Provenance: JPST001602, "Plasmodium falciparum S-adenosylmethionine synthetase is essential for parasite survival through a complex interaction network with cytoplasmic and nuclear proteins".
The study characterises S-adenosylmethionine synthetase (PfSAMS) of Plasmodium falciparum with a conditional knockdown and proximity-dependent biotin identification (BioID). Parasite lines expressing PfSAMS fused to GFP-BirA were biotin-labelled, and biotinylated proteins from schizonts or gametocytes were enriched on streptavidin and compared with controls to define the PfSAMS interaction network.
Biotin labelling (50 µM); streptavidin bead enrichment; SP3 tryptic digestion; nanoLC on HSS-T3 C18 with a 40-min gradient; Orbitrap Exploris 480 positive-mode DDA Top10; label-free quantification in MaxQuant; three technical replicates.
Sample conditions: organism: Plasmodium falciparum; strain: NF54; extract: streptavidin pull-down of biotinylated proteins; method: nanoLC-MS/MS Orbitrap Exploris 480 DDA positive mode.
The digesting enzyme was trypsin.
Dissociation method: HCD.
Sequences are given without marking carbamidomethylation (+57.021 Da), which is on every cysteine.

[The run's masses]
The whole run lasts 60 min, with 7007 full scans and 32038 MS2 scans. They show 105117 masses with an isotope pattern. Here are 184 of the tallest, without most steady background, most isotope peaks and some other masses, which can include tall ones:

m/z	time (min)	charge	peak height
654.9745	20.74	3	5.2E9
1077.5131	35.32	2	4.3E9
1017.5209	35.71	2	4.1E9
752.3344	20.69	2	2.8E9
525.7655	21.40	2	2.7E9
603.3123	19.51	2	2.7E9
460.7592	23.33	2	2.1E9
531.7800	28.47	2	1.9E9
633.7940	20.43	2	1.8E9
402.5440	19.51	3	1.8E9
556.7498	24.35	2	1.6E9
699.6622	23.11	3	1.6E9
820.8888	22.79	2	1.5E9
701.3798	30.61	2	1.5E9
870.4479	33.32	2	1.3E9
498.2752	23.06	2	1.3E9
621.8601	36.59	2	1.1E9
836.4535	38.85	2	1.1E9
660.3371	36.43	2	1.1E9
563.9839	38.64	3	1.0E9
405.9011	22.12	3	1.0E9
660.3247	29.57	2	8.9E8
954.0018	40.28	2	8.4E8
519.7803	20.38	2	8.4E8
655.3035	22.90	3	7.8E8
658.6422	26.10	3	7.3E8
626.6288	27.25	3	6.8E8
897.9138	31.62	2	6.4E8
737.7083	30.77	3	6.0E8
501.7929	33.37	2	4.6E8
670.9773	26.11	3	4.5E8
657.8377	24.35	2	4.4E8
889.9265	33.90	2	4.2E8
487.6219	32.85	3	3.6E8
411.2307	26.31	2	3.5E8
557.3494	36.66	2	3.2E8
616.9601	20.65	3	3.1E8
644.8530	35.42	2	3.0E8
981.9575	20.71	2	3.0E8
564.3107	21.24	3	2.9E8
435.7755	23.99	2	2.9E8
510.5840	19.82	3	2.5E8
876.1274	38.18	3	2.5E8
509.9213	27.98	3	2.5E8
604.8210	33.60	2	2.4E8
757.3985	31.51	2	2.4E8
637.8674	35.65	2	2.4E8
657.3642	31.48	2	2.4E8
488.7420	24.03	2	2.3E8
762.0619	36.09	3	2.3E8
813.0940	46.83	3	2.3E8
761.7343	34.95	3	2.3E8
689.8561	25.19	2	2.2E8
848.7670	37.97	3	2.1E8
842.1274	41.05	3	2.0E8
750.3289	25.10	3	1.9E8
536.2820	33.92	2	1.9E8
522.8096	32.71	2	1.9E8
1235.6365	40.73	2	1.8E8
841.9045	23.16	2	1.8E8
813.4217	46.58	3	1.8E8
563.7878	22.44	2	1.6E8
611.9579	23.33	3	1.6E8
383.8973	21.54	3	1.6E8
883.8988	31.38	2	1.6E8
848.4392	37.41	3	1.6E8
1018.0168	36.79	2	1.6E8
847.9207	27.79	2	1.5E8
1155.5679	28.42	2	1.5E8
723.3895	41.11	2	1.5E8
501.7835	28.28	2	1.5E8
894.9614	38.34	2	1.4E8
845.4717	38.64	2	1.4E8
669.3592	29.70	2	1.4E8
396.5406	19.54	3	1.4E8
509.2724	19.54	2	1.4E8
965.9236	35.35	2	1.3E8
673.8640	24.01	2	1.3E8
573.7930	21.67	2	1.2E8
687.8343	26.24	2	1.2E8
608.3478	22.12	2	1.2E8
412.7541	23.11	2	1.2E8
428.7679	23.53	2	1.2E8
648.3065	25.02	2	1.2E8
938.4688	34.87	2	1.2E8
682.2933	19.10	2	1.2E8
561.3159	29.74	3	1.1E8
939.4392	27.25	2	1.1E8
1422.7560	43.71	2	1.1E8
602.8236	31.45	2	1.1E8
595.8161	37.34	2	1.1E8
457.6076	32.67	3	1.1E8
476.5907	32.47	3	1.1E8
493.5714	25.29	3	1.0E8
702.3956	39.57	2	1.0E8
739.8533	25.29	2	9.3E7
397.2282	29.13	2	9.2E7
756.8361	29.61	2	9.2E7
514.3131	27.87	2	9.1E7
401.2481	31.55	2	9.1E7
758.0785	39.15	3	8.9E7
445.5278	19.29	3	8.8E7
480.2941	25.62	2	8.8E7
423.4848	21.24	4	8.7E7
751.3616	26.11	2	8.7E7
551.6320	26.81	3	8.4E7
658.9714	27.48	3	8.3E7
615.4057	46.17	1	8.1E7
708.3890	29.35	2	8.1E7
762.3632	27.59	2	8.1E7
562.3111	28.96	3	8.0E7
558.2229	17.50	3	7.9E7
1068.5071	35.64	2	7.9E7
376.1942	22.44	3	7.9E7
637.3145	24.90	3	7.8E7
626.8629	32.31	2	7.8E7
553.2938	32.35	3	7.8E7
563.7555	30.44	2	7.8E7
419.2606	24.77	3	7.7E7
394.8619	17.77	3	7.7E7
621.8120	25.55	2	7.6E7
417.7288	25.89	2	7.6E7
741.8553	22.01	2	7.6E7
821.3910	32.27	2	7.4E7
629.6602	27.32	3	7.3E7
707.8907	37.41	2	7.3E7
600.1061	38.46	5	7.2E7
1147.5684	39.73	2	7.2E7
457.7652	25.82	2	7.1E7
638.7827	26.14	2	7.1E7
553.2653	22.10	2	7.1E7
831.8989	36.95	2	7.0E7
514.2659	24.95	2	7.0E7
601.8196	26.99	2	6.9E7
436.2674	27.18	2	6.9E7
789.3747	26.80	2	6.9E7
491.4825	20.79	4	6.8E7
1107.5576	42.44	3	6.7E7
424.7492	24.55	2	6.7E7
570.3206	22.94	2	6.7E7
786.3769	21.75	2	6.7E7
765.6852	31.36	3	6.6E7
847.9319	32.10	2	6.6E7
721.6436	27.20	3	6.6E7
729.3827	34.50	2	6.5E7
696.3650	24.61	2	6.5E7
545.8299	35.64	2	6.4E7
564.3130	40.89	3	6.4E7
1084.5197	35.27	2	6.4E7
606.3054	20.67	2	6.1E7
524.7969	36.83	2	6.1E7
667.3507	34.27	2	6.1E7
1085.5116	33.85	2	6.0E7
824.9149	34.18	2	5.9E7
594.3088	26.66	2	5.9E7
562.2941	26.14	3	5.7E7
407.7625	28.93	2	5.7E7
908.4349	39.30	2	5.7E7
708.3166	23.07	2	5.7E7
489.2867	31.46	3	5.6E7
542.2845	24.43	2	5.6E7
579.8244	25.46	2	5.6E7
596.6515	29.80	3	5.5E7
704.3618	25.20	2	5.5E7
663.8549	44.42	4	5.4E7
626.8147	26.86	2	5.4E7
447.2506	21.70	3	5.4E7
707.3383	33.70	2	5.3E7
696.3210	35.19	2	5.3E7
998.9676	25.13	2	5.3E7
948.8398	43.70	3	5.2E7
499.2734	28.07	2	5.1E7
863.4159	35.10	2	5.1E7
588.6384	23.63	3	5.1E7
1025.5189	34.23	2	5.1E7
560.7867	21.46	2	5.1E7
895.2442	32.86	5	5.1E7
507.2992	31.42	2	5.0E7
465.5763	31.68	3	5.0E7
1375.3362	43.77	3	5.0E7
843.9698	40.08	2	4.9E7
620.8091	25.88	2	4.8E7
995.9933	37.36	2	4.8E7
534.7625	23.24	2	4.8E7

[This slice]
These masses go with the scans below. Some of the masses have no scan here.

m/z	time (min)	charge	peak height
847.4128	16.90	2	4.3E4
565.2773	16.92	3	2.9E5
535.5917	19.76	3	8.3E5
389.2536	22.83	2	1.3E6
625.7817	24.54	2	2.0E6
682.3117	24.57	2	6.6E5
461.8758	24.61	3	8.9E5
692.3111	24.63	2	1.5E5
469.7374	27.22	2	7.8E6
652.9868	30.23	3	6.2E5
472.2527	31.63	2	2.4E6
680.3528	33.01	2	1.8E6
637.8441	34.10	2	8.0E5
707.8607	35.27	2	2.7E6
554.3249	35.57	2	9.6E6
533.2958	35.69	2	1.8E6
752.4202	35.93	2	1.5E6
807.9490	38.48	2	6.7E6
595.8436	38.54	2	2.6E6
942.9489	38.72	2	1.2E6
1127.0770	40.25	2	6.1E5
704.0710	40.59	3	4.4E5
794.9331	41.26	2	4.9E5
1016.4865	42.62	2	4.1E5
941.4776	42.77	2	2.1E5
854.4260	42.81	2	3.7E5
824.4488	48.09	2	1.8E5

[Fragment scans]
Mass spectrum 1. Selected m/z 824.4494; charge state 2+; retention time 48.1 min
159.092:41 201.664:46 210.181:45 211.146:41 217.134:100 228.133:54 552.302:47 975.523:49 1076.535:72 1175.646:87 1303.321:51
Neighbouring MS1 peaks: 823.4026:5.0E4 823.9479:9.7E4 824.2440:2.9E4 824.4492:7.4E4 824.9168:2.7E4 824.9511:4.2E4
Assigned peaks: y4 = 552.302; y7 = 975.523; y9 = 1175.646; b2 = 228.133
Plausible peptides: {"LNPFSIFYIYEIK at M+1": "probable, 90%"}

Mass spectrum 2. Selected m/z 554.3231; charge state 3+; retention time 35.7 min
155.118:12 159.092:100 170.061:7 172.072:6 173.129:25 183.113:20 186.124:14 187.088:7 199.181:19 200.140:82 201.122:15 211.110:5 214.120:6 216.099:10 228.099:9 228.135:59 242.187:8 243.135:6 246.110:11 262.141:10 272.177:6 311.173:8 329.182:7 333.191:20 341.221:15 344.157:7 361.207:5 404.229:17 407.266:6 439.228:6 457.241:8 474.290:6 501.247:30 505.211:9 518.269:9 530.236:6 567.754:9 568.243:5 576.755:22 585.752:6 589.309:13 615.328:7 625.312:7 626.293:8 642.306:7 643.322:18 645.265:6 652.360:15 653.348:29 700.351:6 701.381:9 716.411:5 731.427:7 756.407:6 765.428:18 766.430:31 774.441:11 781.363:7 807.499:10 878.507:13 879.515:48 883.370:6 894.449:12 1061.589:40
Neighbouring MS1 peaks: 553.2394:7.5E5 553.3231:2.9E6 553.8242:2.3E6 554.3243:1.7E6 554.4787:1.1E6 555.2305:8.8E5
Assigned peaks: y2 = 262.141; y3 = 361.207; y4 = 474.290; y6 = 716.411; y9 = 1061.589; y14(2+) = 774.441; b2 = 201.122; y14-H2O(2+) = 765.428; b2-H2O = 183.113; a2 = 173.129
Plausible peptides: {"LSSALKPTFLELVDK": "confident, 99%"}

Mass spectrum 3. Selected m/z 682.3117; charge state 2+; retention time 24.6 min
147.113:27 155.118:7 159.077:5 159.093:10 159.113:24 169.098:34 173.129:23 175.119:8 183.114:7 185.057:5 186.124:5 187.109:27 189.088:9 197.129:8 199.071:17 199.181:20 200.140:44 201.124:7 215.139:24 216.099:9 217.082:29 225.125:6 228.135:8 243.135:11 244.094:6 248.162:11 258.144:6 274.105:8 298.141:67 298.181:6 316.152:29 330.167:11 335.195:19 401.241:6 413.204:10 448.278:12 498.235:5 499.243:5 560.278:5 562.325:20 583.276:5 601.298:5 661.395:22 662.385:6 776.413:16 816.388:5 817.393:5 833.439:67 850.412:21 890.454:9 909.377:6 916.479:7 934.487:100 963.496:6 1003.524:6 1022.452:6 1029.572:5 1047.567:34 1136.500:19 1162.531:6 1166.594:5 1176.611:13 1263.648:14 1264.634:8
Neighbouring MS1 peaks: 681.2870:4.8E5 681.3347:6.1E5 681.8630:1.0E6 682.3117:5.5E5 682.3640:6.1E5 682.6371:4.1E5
Assigned peaks: y1 = 147.113; y4 = 601.298; y7 = 1022.452; y8 = 1136.500; b2 = 228.135; a2 = 200.140
Plausible peptides: {"NINNFCQYYK": "probable, 90%"}
Likely co-fragmented peptide: VSELTGDVNLSTK (2+), giving b2 = 187.109; y2 = 248.162; b3 = 316.152; y3 = 335.195; y4 = 448.278; y5 = 562.325; y6 = 661.395; y7 = 776.413; y8 = 833.439; y9 = 934.487; y10 = 1047.567; y11 = 1176.611; y12 = 1263.648

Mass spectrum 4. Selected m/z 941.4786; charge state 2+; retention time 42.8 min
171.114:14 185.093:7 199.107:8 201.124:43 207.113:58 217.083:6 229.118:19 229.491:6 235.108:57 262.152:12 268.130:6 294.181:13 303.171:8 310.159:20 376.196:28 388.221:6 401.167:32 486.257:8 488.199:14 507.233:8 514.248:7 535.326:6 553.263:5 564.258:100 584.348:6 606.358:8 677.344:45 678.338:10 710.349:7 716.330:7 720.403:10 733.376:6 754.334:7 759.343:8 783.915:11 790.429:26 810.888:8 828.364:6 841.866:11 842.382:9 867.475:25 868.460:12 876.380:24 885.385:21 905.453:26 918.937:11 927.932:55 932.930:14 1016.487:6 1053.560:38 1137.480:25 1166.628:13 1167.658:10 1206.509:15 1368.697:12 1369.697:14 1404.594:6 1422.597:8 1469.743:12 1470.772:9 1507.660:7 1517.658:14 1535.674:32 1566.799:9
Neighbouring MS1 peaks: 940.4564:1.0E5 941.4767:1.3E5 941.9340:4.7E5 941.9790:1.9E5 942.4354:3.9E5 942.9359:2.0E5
Assigned peaks: y2 = 294.181; y4 = 535.326; y5 = 606.358; y6 = 720.403; y7 = 867.475; y8 = 1053.560; y9 = 1166.628; y11 = 1368.697; y12 = 1469.743; y13 = 1566.799; b2 = 229.118; b5 = 514.248; a2 = 201.124; a5 = 486.257; int. PTSD = 401.167; y11 iso1 = 1369.697
Plausible peptides: {"DISPTSDIWFNAQLFK": "confident, 99%"}

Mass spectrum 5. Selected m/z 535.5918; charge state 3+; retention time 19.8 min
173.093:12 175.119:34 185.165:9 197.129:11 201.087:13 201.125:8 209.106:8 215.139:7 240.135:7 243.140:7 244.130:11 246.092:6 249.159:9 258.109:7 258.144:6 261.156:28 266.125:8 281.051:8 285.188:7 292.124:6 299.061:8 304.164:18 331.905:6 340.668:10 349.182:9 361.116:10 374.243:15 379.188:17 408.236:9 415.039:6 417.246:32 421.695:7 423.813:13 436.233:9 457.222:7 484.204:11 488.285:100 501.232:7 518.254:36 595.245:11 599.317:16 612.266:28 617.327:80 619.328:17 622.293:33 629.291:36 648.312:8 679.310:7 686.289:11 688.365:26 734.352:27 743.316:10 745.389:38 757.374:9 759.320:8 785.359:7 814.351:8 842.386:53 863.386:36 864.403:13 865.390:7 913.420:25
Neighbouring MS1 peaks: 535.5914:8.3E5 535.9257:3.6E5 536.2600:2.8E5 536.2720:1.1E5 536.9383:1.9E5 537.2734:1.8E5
Assigned peaks: y2 = 261.156; y3 = 374.243; y4 = 488.285; y5 = 619.328; y6 = 734.352; y7 = 863.386; b2 = 258.144; b4 = 501.232; b5 = 629.291; y2-NH3 = 244.130; b2-H2O = 240.135; b4-NH3 = 484.204; b5-NH3 = 612.266; int. DMN = 361.116
Plausible peptides: {"KEENQIEDMNINK": "confident, 99%"}

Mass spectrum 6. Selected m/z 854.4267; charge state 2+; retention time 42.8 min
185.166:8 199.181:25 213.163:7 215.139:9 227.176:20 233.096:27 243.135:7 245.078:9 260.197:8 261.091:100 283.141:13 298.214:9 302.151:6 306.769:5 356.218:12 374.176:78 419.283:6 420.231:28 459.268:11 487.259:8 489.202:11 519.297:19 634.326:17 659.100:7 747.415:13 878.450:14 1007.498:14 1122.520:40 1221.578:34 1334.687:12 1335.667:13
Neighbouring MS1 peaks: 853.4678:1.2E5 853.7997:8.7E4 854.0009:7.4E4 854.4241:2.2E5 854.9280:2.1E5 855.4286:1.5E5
Assigned peaks: y2 = 260.197; y3 = 420.231; y4 = 519.297; y5 = 634.326; y6 = 747.415; y7 = 878.450; y8 = 1007.498; y9 = 1122.520; y10 = 1221.578; y11 = 1334.687; b2 = 261.091; b3 = 374.176; b4 = 487.259; a2 = 233.096; a4 = 459.268; int. LL-CO = 199.181; int. EL-CO = 215.139; int. LL = 227.176; int. EL = 243.135; int. DE = 245.078; int. ELL = 356.218; int. DEMI = 489.202
Plausible peptides: {"MELLVDEMIDVCIK": "confident, 99%"}

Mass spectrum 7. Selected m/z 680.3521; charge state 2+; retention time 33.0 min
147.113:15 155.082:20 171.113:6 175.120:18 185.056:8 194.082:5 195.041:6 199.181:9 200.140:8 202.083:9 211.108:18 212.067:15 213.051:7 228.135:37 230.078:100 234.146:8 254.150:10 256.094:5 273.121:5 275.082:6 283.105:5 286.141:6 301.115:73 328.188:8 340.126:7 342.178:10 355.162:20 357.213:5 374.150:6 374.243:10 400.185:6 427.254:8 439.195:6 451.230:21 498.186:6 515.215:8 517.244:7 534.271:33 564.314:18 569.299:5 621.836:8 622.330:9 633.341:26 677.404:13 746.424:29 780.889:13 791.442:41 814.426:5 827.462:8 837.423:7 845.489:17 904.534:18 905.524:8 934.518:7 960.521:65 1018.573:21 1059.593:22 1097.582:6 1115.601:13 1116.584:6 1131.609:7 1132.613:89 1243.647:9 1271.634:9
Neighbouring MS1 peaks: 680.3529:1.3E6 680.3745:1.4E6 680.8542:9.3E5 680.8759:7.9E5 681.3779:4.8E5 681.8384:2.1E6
Assigned peaks: y1 = 147.113; y3 = 374.243; y4 = 534.271; y5 = 633.341; y6 = 746.424; y7 = 845.489; y8 = 960.521; y9 = 1059.593; b2 = 230.078; b3 = 301.115; b4 = 400.185; b5 = 515.215; y3-NH3 = 357.213; y4-NH3 = 517.244; b2-H2O = 212.067; b2-NH3 = 213.051; b3-H2O = 283.105; b5-NH3 = 498.186; a2 = 202.083; a3 = 273.121; int. AV = 171.113; int. CN = 275.082; int. AVD = 286.141; int. DVL = 328.188; int. VCN = 374.150; int. VDVL = 427.254
Plausible peptides: {"DNAVDVLVCNIK": "confident, 99%"}
Likely co-fragmented peptide: VQNNLNLIFER (2+), giving y1 = 175.120; b2 = 228.135; b3 = 342.178; y3 = 451.230; y4 = 564.314; y5 = 677.404; y6 = 791.442; y8 = 1018.573; y9 = 1132.613

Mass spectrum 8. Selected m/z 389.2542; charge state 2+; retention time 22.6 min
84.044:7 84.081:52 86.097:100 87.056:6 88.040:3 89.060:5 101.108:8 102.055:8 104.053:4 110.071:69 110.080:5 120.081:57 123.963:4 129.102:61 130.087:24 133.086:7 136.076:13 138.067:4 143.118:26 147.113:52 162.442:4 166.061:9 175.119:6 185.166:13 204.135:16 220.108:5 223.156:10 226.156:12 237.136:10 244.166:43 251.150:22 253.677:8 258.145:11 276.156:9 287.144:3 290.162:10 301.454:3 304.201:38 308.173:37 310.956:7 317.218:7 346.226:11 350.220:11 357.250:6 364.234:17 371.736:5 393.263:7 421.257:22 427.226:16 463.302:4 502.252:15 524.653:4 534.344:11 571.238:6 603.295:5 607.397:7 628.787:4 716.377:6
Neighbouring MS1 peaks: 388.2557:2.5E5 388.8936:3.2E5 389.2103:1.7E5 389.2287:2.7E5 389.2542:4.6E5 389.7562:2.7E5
Assigned peaks: y1 = 147.113; y2 = 244.166; y3 = 357.250; y5 = 607.397; y5(2+) = 304.201; b3 = 308.173; b4 = 421.257; b5 = 534.344; y1-H2O = 129.102; y1-NH3 = 130.087; y2-H2O = 226.156; b3-H2O = 290.162; a2 = 143.118; a4 = 393.263; int. LH-CO = 223.156; int. LH = 251.150; int. LHI = 364.234; imm K-NH3 = 84.081; imm L/I = 86.097; imm K = 101.108; imm H = 110.071
Plausible peptides: {"GLHILPK": "confident, 98%"}

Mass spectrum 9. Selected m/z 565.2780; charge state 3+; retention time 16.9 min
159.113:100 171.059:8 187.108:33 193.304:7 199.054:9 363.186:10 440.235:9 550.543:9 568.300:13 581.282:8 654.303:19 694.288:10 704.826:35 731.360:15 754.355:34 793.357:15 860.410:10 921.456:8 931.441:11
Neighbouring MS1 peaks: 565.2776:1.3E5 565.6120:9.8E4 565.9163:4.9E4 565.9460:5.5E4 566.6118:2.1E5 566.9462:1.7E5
Assigned peaks: y3 = 363.186; y6 = 694.288; y7 = 793.357; y8 = 921.456; y11(2+) = 654.303; y12(2+) = 704.826; y13(2+) = 754.355; b2 = 187.108; a2 = 159.113
Plausible peptides: {"SVVTEEQKVESDSEK": "confident, 99%"}

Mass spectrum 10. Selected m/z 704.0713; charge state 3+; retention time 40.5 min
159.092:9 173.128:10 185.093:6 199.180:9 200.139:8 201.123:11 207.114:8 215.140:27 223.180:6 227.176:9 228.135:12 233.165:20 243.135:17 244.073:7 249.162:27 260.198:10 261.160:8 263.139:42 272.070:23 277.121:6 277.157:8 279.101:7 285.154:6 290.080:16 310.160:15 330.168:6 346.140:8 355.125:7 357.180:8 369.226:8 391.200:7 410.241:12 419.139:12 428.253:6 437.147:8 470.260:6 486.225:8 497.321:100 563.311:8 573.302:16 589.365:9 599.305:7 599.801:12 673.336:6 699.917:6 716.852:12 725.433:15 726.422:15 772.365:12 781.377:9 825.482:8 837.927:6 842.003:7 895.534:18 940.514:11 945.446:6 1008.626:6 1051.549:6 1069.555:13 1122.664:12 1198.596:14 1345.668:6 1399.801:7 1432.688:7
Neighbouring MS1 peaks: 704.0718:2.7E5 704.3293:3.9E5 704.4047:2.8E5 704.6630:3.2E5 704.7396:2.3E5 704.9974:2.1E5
Assigned peaks: y4 = 497.321; y4(2+) = 249.162; y6 = 725.433; y8 = 895.534; y9 = 1008.626; y11 = 1122.664; y13(2+) = 699.917; b2 = 243.135; b4 = 486.225; b5 = 599.305; a2 = 215.140; int. LGG = 228.135; int. QDL = 357.180; int. YLGG = 391.200; int. QDLI = 470.260
Plausible peptides: {"LEQDLIYLGGLGIIDPPRK": "confident, 99%"}

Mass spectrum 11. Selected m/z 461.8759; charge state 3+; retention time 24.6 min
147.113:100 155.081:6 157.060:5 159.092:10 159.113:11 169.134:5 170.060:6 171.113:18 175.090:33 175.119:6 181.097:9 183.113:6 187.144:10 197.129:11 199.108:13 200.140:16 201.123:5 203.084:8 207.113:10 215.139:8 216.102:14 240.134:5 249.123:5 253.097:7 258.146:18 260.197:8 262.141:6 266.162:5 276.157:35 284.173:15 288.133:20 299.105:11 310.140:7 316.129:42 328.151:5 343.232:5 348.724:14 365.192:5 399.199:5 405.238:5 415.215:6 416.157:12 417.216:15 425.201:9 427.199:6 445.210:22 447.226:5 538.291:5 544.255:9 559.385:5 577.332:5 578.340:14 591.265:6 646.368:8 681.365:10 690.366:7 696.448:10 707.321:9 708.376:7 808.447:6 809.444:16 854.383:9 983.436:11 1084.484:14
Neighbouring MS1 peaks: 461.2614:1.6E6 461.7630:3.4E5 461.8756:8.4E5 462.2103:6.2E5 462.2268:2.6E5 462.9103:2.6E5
Assigned peaks: y1 = 147.113; y2 = 284.173; y3 = 415.215; y4 = 544.255; y5 = 707.321; y6 = 854.383; y7 = 983.436; y8 = 1084.484; y9(2+) = 591.265; b2 = 203.084; y2-H2O = 266.162; a2 = 175.090; int. PTE-H2O = 310.140; int. PTE = 328.151
Plausible peptides: {"MAPTEFYEMHK": "confident, 99%"}

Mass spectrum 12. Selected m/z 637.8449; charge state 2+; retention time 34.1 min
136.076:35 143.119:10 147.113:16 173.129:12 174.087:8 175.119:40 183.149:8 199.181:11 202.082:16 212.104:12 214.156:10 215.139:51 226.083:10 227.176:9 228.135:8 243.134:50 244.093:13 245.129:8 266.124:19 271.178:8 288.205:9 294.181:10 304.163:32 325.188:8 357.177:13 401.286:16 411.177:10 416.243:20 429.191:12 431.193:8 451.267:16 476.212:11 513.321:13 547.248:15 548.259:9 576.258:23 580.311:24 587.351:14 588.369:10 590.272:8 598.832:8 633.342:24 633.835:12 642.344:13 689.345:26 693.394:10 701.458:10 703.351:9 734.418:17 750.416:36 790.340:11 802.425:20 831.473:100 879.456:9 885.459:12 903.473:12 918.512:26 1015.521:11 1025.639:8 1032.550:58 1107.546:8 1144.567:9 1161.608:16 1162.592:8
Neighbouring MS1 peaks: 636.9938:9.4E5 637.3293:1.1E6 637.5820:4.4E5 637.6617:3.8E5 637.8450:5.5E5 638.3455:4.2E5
Assigned peaks: y1 = 175.119; y2 = 288.205; y3 = 401.286; y5 = 587.351; y5(2+) = 294.181; y6 = 734.418; y7 = 831.473; y7(2+) = 416.243; y8 = 918.512; y9 = 1032.550; y10 = 1161.608; b2 = 243.134; b3 = 357.177; y2-NH3 = 271.178; y9-NH3 = 1015.521; y10-NH3 = 1144.567; a2 = 215.139; int. NS-CO = 174.087; int. II-CO = 199.181; int. NS = 202.082; int. EN-H2O = 226.083; int. II = 227.176; int. EN = 244.093; int. PF = 245.129; int. PFAD = 431.193
Plausible peptides: {"IENSPFADIIR": "confident, 99%"}
Likely co-fragmented peptide: HQYFILNNEGIEYLR (3+), giving b2 = 266.124; b3 = 429.191; y3 = 451.267; b4 = 576.258; y4 = 580.311; b5 = 689.345; y5 = 693.394; y6 = 750.416; b6 = 802.425; y7 = 879.456; y9 = 1107.546

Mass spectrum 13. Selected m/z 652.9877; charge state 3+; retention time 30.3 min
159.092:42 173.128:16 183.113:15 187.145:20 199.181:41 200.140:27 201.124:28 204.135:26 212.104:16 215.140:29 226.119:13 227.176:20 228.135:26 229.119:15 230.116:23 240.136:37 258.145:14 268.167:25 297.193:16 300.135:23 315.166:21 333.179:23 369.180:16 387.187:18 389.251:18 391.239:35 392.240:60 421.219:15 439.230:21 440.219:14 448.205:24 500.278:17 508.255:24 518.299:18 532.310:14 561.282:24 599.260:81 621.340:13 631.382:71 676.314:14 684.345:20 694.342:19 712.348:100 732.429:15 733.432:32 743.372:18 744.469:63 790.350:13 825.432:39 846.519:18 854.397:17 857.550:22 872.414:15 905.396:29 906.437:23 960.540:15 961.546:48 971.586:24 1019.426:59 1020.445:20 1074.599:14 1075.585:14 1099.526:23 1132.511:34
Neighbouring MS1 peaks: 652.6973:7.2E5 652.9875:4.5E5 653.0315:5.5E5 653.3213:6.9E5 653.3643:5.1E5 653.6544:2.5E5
Assigned peaks: y2 = 204.135; y3 = 333.179; y4 = 448.205; y5 = 561.282; y6 = 676.314; y7 = 790.350; y8 = 905.396; y9 = 1019.426; y10 = 1132.511; b4 = 439.230; b5 = 599.260; b5(2+) = 300.135; b6 = 712.348; b7 = 825.432; y3-H2O = 315.166; b4-H2O = 421.219; b6-H2O = 694.342
Plausible peptides: {"HSTICIILNDNDLDEGK": "confident, 99%"}

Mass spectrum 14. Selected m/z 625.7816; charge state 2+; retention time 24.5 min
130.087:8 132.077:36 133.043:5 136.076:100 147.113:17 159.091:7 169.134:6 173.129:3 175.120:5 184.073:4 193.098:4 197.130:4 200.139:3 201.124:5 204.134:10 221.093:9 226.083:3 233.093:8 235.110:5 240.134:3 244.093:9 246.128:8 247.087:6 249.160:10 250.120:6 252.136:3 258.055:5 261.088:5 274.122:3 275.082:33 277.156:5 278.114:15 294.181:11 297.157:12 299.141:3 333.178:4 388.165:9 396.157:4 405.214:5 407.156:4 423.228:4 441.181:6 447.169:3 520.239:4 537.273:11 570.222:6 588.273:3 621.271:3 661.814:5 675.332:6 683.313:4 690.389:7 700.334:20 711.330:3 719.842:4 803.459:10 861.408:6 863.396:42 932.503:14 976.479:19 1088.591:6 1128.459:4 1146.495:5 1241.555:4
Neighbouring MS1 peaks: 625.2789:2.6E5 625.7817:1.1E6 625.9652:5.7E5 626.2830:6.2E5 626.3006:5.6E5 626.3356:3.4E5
Assigned peaks: y1 = 147.113; y2 = 294.181; y3 = 423.228; y4 = 537.273; y5 = 700.334; y6 = 863.396; y7 = 976.479; b2 = 275.082; b3 = 388.165; y1-NH3 = 130.087; y2-NH3 = 277.156; y3-H2O = 405.214; y4-NH3 = 520.239; b2-NH3 = 258.055; a2 = 247.087; int. NE-H2O = 226.083; int. NE = 244.093; int. CI-CO = 246.128; int. YN-CO = 250.120; int. CI = 274.122; int. YN = 278.114; int. YNE = 407.156; int. YYN = 441.181; int. YYNE = 570.222; imm C(cam) = 133.043; imm Y = 136.076
Plausible peptides: {"NCIYYNEFK": "confident, 99%"}

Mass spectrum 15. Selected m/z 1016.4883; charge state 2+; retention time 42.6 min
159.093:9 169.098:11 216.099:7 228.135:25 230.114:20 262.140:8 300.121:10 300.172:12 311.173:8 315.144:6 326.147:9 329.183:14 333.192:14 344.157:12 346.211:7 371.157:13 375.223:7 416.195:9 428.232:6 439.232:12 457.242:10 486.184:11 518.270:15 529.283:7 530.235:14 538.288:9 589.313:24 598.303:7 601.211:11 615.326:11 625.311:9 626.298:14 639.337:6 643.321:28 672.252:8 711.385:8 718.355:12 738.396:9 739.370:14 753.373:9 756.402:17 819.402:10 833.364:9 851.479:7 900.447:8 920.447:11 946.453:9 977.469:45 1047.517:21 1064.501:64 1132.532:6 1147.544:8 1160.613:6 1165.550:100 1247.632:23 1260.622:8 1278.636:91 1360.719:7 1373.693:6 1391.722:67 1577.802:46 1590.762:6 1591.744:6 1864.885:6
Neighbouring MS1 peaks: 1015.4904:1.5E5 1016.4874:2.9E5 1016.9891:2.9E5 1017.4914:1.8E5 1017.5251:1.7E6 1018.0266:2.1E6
Assigned peaks: y2 = 262.140; y3 = 375.223; y4 = 538.288; y5 = 639.337; y6 = 753.373; y7 = 900.447; y8 = 1047.517; y9 = 1160.613; y10 = 1247.632; y11 = 1360.719; y13 = 1590.762; b2 = 169.098; b4 = 371.157; b7 = 672.252; b11 = 1132.532; a3 = 228.135
Plausible peptides: {"APSDADDISIFFNTYLDK": "confident, 99%"}

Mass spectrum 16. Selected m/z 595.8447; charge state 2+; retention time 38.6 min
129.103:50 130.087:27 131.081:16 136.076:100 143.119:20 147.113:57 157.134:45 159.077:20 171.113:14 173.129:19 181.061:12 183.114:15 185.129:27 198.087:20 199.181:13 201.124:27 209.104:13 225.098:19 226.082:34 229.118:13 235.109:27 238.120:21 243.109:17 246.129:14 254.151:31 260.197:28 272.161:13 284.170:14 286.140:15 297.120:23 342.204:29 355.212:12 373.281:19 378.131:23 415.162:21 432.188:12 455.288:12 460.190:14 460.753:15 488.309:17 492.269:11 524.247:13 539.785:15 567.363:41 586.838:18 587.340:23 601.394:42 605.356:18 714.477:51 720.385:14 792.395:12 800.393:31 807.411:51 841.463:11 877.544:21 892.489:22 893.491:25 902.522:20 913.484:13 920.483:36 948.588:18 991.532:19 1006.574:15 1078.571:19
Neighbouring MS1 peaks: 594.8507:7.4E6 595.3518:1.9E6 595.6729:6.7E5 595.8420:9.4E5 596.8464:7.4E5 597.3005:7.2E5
Assigned peaks: y1 = 147.113; y2 = 260.197; y3 = 373.281; y4 = 488.309; y5 = 601.394; y6 = 714.477; y7 = 877.544; b2 = 243.109; y1-H2O = 129.103; y1-NH3 = 130.087; b2-H2O = 225.098; b2-NH3 = 226.082; b3-NH3 = 297.120; b7-H2O = 800.393; b8-H2O = 913.484; precursor-H2O(2+) = 586.838; int. LLD = 342.204; int. LLDL = 455.288; imm Y = 136.076; precursor-H2O(2+) iso1 = 587.340
Plausible peptides: {"QNAYLLDLLK": "confident, 99%"}

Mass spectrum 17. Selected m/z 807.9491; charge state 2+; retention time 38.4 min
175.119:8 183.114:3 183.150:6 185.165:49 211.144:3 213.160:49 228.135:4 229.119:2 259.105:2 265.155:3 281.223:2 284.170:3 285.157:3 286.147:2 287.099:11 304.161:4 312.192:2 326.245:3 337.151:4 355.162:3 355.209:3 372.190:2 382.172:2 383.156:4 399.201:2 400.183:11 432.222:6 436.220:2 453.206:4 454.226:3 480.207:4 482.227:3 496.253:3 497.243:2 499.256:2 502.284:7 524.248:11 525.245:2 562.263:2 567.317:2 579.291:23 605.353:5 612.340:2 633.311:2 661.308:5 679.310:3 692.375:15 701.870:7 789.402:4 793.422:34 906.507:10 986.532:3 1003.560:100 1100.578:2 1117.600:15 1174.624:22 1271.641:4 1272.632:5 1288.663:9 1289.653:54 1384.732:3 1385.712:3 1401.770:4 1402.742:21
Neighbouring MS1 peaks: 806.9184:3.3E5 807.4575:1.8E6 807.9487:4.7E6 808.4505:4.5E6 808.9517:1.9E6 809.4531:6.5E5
Assigned peaks: none made
Plausible peptides: unassigned
Some peaks fit a peptide that may have been co-isolated: LVINGNPITIFQER (2+), giving y1 = 175.119; b2 = 213.160; y2 = 304.161; b3 = 326.245; y3 = 432.222; y4 = 579.291; y5 = 692.375; y6 = 793.422; y7 = 906.507; y8 = 1003.560; y9 = 1117.600; y10 = 1174.624; y11 = 1288.663

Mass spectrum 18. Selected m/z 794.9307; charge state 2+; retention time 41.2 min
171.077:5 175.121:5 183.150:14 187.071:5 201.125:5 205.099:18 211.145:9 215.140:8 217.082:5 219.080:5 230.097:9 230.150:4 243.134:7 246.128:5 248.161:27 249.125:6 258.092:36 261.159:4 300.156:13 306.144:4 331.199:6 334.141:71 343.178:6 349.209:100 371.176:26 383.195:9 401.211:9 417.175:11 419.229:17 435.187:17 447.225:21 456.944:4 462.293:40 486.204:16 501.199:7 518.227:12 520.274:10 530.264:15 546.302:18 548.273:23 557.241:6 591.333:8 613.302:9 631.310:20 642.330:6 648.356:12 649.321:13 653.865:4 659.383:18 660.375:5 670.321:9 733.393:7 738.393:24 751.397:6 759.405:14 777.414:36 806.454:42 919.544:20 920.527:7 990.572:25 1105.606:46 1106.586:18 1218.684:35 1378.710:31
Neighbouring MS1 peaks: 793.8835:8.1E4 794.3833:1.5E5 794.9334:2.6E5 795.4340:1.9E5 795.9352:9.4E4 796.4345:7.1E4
Assigned peaks: y1 = 175.121; y5 = 546.302; y6 = 659.383; y7 = 806.454; y8 = 919.544; y9 = 990.572; y10 = 1105.606; y11 = 1218.684; y12 = 1378.710; y13(2+) = 738.393; b2 = 211.145; b3 = 371.176; b6 = 670.321; a2 = 183.150; a3 = 343.178; a6 = 642.330; int. IDA = 300.156; int. DALF = 447.225; int. PCID = 486.204; int. PCIDA = 557.241
Plausible peptides: {"IPCIDALFISNVAR": "confident, 99%"}

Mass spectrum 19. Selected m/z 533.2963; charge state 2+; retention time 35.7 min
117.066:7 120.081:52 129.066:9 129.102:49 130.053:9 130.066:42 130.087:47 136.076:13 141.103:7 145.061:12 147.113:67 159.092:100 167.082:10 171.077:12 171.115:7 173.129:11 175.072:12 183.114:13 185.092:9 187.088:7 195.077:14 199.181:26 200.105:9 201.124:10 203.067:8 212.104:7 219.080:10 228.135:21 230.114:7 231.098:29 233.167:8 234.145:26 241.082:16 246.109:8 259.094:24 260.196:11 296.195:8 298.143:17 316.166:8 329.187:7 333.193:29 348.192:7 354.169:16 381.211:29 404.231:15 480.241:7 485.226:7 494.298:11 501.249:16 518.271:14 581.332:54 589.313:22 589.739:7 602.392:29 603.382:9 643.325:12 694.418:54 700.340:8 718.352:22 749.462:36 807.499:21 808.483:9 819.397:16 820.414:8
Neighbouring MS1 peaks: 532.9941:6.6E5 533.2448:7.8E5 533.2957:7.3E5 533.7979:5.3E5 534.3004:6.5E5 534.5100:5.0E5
Assigned peaks: y1 = 147.113; y2 = 234.145; y3 = 381.211; y4 = 494.298; y5 = 581.332; y6 = 694.418; y7 = 807.499; b2 = 259.094; y1-H2O = 129.102; y1-NH3 = 130.087; b2-H2O = 241.082; b3-H2O = 354.169; a2 = 231.098; int. SLF = 348.192; imm F = 120.081
Plausible peptides: {"EEILSLFSK": "confident, 99%"}

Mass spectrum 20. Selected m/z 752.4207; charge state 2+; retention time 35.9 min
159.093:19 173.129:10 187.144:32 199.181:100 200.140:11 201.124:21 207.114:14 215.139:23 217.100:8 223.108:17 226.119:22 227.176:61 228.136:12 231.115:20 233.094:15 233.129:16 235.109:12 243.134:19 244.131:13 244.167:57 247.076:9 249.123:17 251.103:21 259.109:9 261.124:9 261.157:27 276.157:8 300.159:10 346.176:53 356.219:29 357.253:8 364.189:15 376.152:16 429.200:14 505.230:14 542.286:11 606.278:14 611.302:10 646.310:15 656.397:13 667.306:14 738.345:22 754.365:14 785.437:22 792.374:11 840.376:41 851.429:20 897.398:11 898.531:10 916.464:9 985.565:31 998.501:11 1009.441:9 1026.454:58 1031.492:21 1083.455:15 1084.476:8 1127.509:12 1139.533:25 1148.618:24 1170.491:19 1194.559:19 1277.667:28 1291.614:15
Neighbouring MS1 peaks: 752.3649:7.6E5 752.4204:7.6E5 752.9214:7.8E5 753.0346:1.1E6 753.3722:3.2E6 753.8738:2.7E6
Assigned peaks: y2 = 244.167; y3 = 357.253; y6 = 656.397; y7 = 785.437; y8 = 898.531; y9 = 985.565; y10 = 1148.618; y11 = 1277.667; b2 = 227.176; b3 = 356.219; a2 = 199.181; int. EGIE = 429.200
Plausible peptides: {"ILEYSIEGIEIPK": "confident, 99%"}
Likely co-fragmented peptide: YSIIWSFTNDEK (2+), giving b2 = 251.103; y2 = 276.157; b3 = 364.189; y4 = 505.230; y5 = 606.278; y7 = 840.376; b8 = 998.501; y8 = 1026.454; y9 = 1139.533

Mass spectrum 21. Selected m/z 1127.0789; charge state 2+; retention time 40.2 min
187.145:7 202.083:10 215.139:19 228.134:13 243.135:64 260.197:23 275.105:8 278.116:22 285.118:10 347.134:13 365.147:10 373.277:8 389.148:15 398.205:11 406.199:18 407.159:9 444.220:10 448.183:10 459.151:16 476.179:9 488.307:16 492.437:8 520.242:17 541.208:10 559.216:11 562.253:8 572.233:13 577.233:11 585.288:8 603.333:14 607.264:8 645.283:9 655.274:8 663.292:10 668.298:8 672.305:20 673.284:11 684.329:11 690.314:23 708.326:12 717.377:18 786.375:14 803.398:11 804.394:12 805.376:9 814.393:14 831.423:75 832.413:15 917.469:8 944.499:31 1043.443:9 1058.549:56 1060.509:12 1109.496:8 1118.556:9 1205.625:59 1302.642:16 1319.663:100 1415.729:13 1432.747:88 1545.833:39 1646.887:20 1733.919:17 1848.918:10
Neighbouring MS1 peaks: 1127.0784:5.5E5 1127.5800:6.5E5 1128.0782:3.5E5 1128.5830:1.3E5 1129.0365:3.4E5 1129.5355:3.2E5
Assigned peaks: y2 = 260.197; y3 = 373.277; y4 = 488.307; y5 = 603.333; y6 = 717.377; y7 = 831.423; y8 = 944.499; y9 = 1058.549; y10 = 1205.625; y11 = 1319.663; y12 = 1432.747; y13 = 1545.833; y14 = 1646.887; y15 = 1733.919; b2 = 243.135; b3 = 406.199; b4 = 520.242; b5 = 607.264; b6 = 708.326; y7-NH3 = 814.393; y11-NH3 = 1302.642; y12-NH3 = 1415.729; b6-H2O = 690.314; b7-H2O = 803.398; b8-NH3 = 917.469; a2 = 215.139; precursor-NH3(2+) = 1118.556; int. NS = 202.083; int. LN = 228.134; int. YN = 278.116; int. YNS-H2O = 347.134; int. YNS = 365.147; int. EYN-H2O = 389.148; int. EYN = 407.159; int. NNDD = 459.151
Plausible peptides: {"IEYNSTLLNFNINNDDILK": "confident, 99%"}

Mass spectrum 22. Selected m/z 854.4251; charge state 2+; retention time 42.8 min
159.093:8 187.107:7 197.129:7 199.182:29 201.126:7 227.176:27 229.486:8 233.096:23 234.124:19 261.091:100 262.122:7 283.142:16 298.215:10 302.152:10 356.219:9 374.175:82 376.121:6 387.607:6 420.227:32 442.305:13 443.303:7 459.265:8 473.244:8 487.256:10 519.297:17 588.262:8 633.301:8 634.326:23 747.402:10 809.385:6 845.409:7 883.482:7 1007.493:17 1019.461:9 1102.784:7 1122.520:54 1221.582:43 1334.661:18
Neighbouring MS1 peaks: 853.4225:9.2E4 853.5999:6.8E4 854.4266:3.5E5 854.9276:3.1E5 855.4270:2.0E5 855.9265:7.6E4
The same precursor as scan 6 and at about the same time. Recurring here: scan 6's y3, y4, y5, y6, y8, y9, y10 and y11.
Assigned peaks: y3 = 420.227; y4 = 519.297; y5 = 634.326; y6 = 747.402; y8 = 1007.493; y9 = 1122.520; y10 = 1221.582; y11 = 1334.661; b2 = 261.091; b3 = 374.175; b4 = 487.256; a2 = 233.096; a4 = 459.265; precursor-H2O(2+) = 845.409; int. LL-CO = 199.182; int. LL = 227.176; int. ELL = 356.219
Plausible peptides: {"MELLVDEMIDVCIK": "confident, 99%"}

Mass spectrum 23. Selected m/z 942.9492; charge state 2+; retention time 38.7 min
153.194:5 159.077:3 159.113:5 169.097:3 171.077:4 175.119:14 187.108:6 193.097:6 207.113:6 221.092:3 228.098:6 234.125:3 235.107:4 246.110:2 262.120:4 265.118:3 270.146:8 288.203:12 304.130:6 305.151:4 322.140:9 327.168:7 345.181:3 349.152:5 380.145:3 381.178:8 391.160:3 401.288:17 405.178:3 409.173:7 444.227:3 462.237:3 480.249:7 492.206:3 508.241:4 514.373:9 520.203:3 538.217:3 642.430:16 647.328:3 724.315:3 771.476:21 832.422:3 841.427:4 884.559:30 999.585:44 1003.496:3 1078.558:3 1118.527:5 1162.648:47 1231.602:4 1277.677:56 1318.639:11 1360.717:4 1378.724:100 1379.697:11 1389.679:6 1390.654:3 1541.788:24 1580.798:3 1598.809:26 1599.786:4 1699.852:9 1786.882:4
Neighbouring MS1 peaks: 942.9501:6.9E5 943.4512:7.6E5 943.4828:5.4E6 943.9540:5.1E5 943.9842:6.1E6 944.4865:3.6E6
Assigned peaks: y5 = 647.328; y8 = 1003.496; y9 = 1118.527; y10 = 1231.602; y11 = 1318.639; y12 = 1389.679; b2 = 235.107; b3 = 349.152; a2 = 207.113
Plausible peptides: {"SFNFASLDENIEEEIK": "probable, 90%"}

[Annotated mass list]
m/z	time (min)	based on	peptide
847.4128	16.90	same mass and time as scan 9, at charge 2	SVVTEEQKVESDSEK
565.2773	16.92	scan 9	SVVTEEQKVESDSEK
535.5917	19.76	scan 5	KEENQIEDMNINK
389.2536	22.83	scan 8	GLHILPK
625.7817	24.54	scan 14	NCIYYNEFK
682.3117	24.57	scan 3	NINNFCQYYK
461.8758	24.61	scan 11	MAPTEFYEMHK
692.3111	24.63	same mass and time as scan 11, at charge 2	MAPTEFYEMHK
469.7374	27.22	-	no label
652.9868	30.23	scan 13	HSTICIILNDNDLDEGK
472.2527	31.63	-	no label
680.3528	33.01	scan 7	DNAVDVLVCNIK
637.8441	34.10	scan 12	IENSPFADIIR
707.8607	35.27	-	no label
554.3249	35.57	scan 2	LSSALKPTFLELVDK
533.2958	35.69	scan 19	EEILSLFSK
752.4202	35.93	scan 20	ILEYSIEGIEIPK
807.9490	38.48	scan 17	no label
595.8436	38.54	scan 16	QNAYLLDLLK
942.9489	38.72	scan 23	SFNFASLDENIEEEIK
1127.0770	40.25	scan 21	IEYNSTLLNFNINNDDILK
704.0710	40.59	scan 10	LEQDLIYLGGLGIIDPPRK
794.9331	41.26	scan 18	IPCIDALFISNVAR
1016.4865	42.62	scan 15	APSDADDISIFFNTYLDK
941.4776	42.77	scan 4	DISPTSDIWFNAQLFK
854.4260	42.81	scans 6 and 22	MELLVDEMIDVCIK
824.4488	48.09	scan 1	LNPFSIFYIYEIK at M+1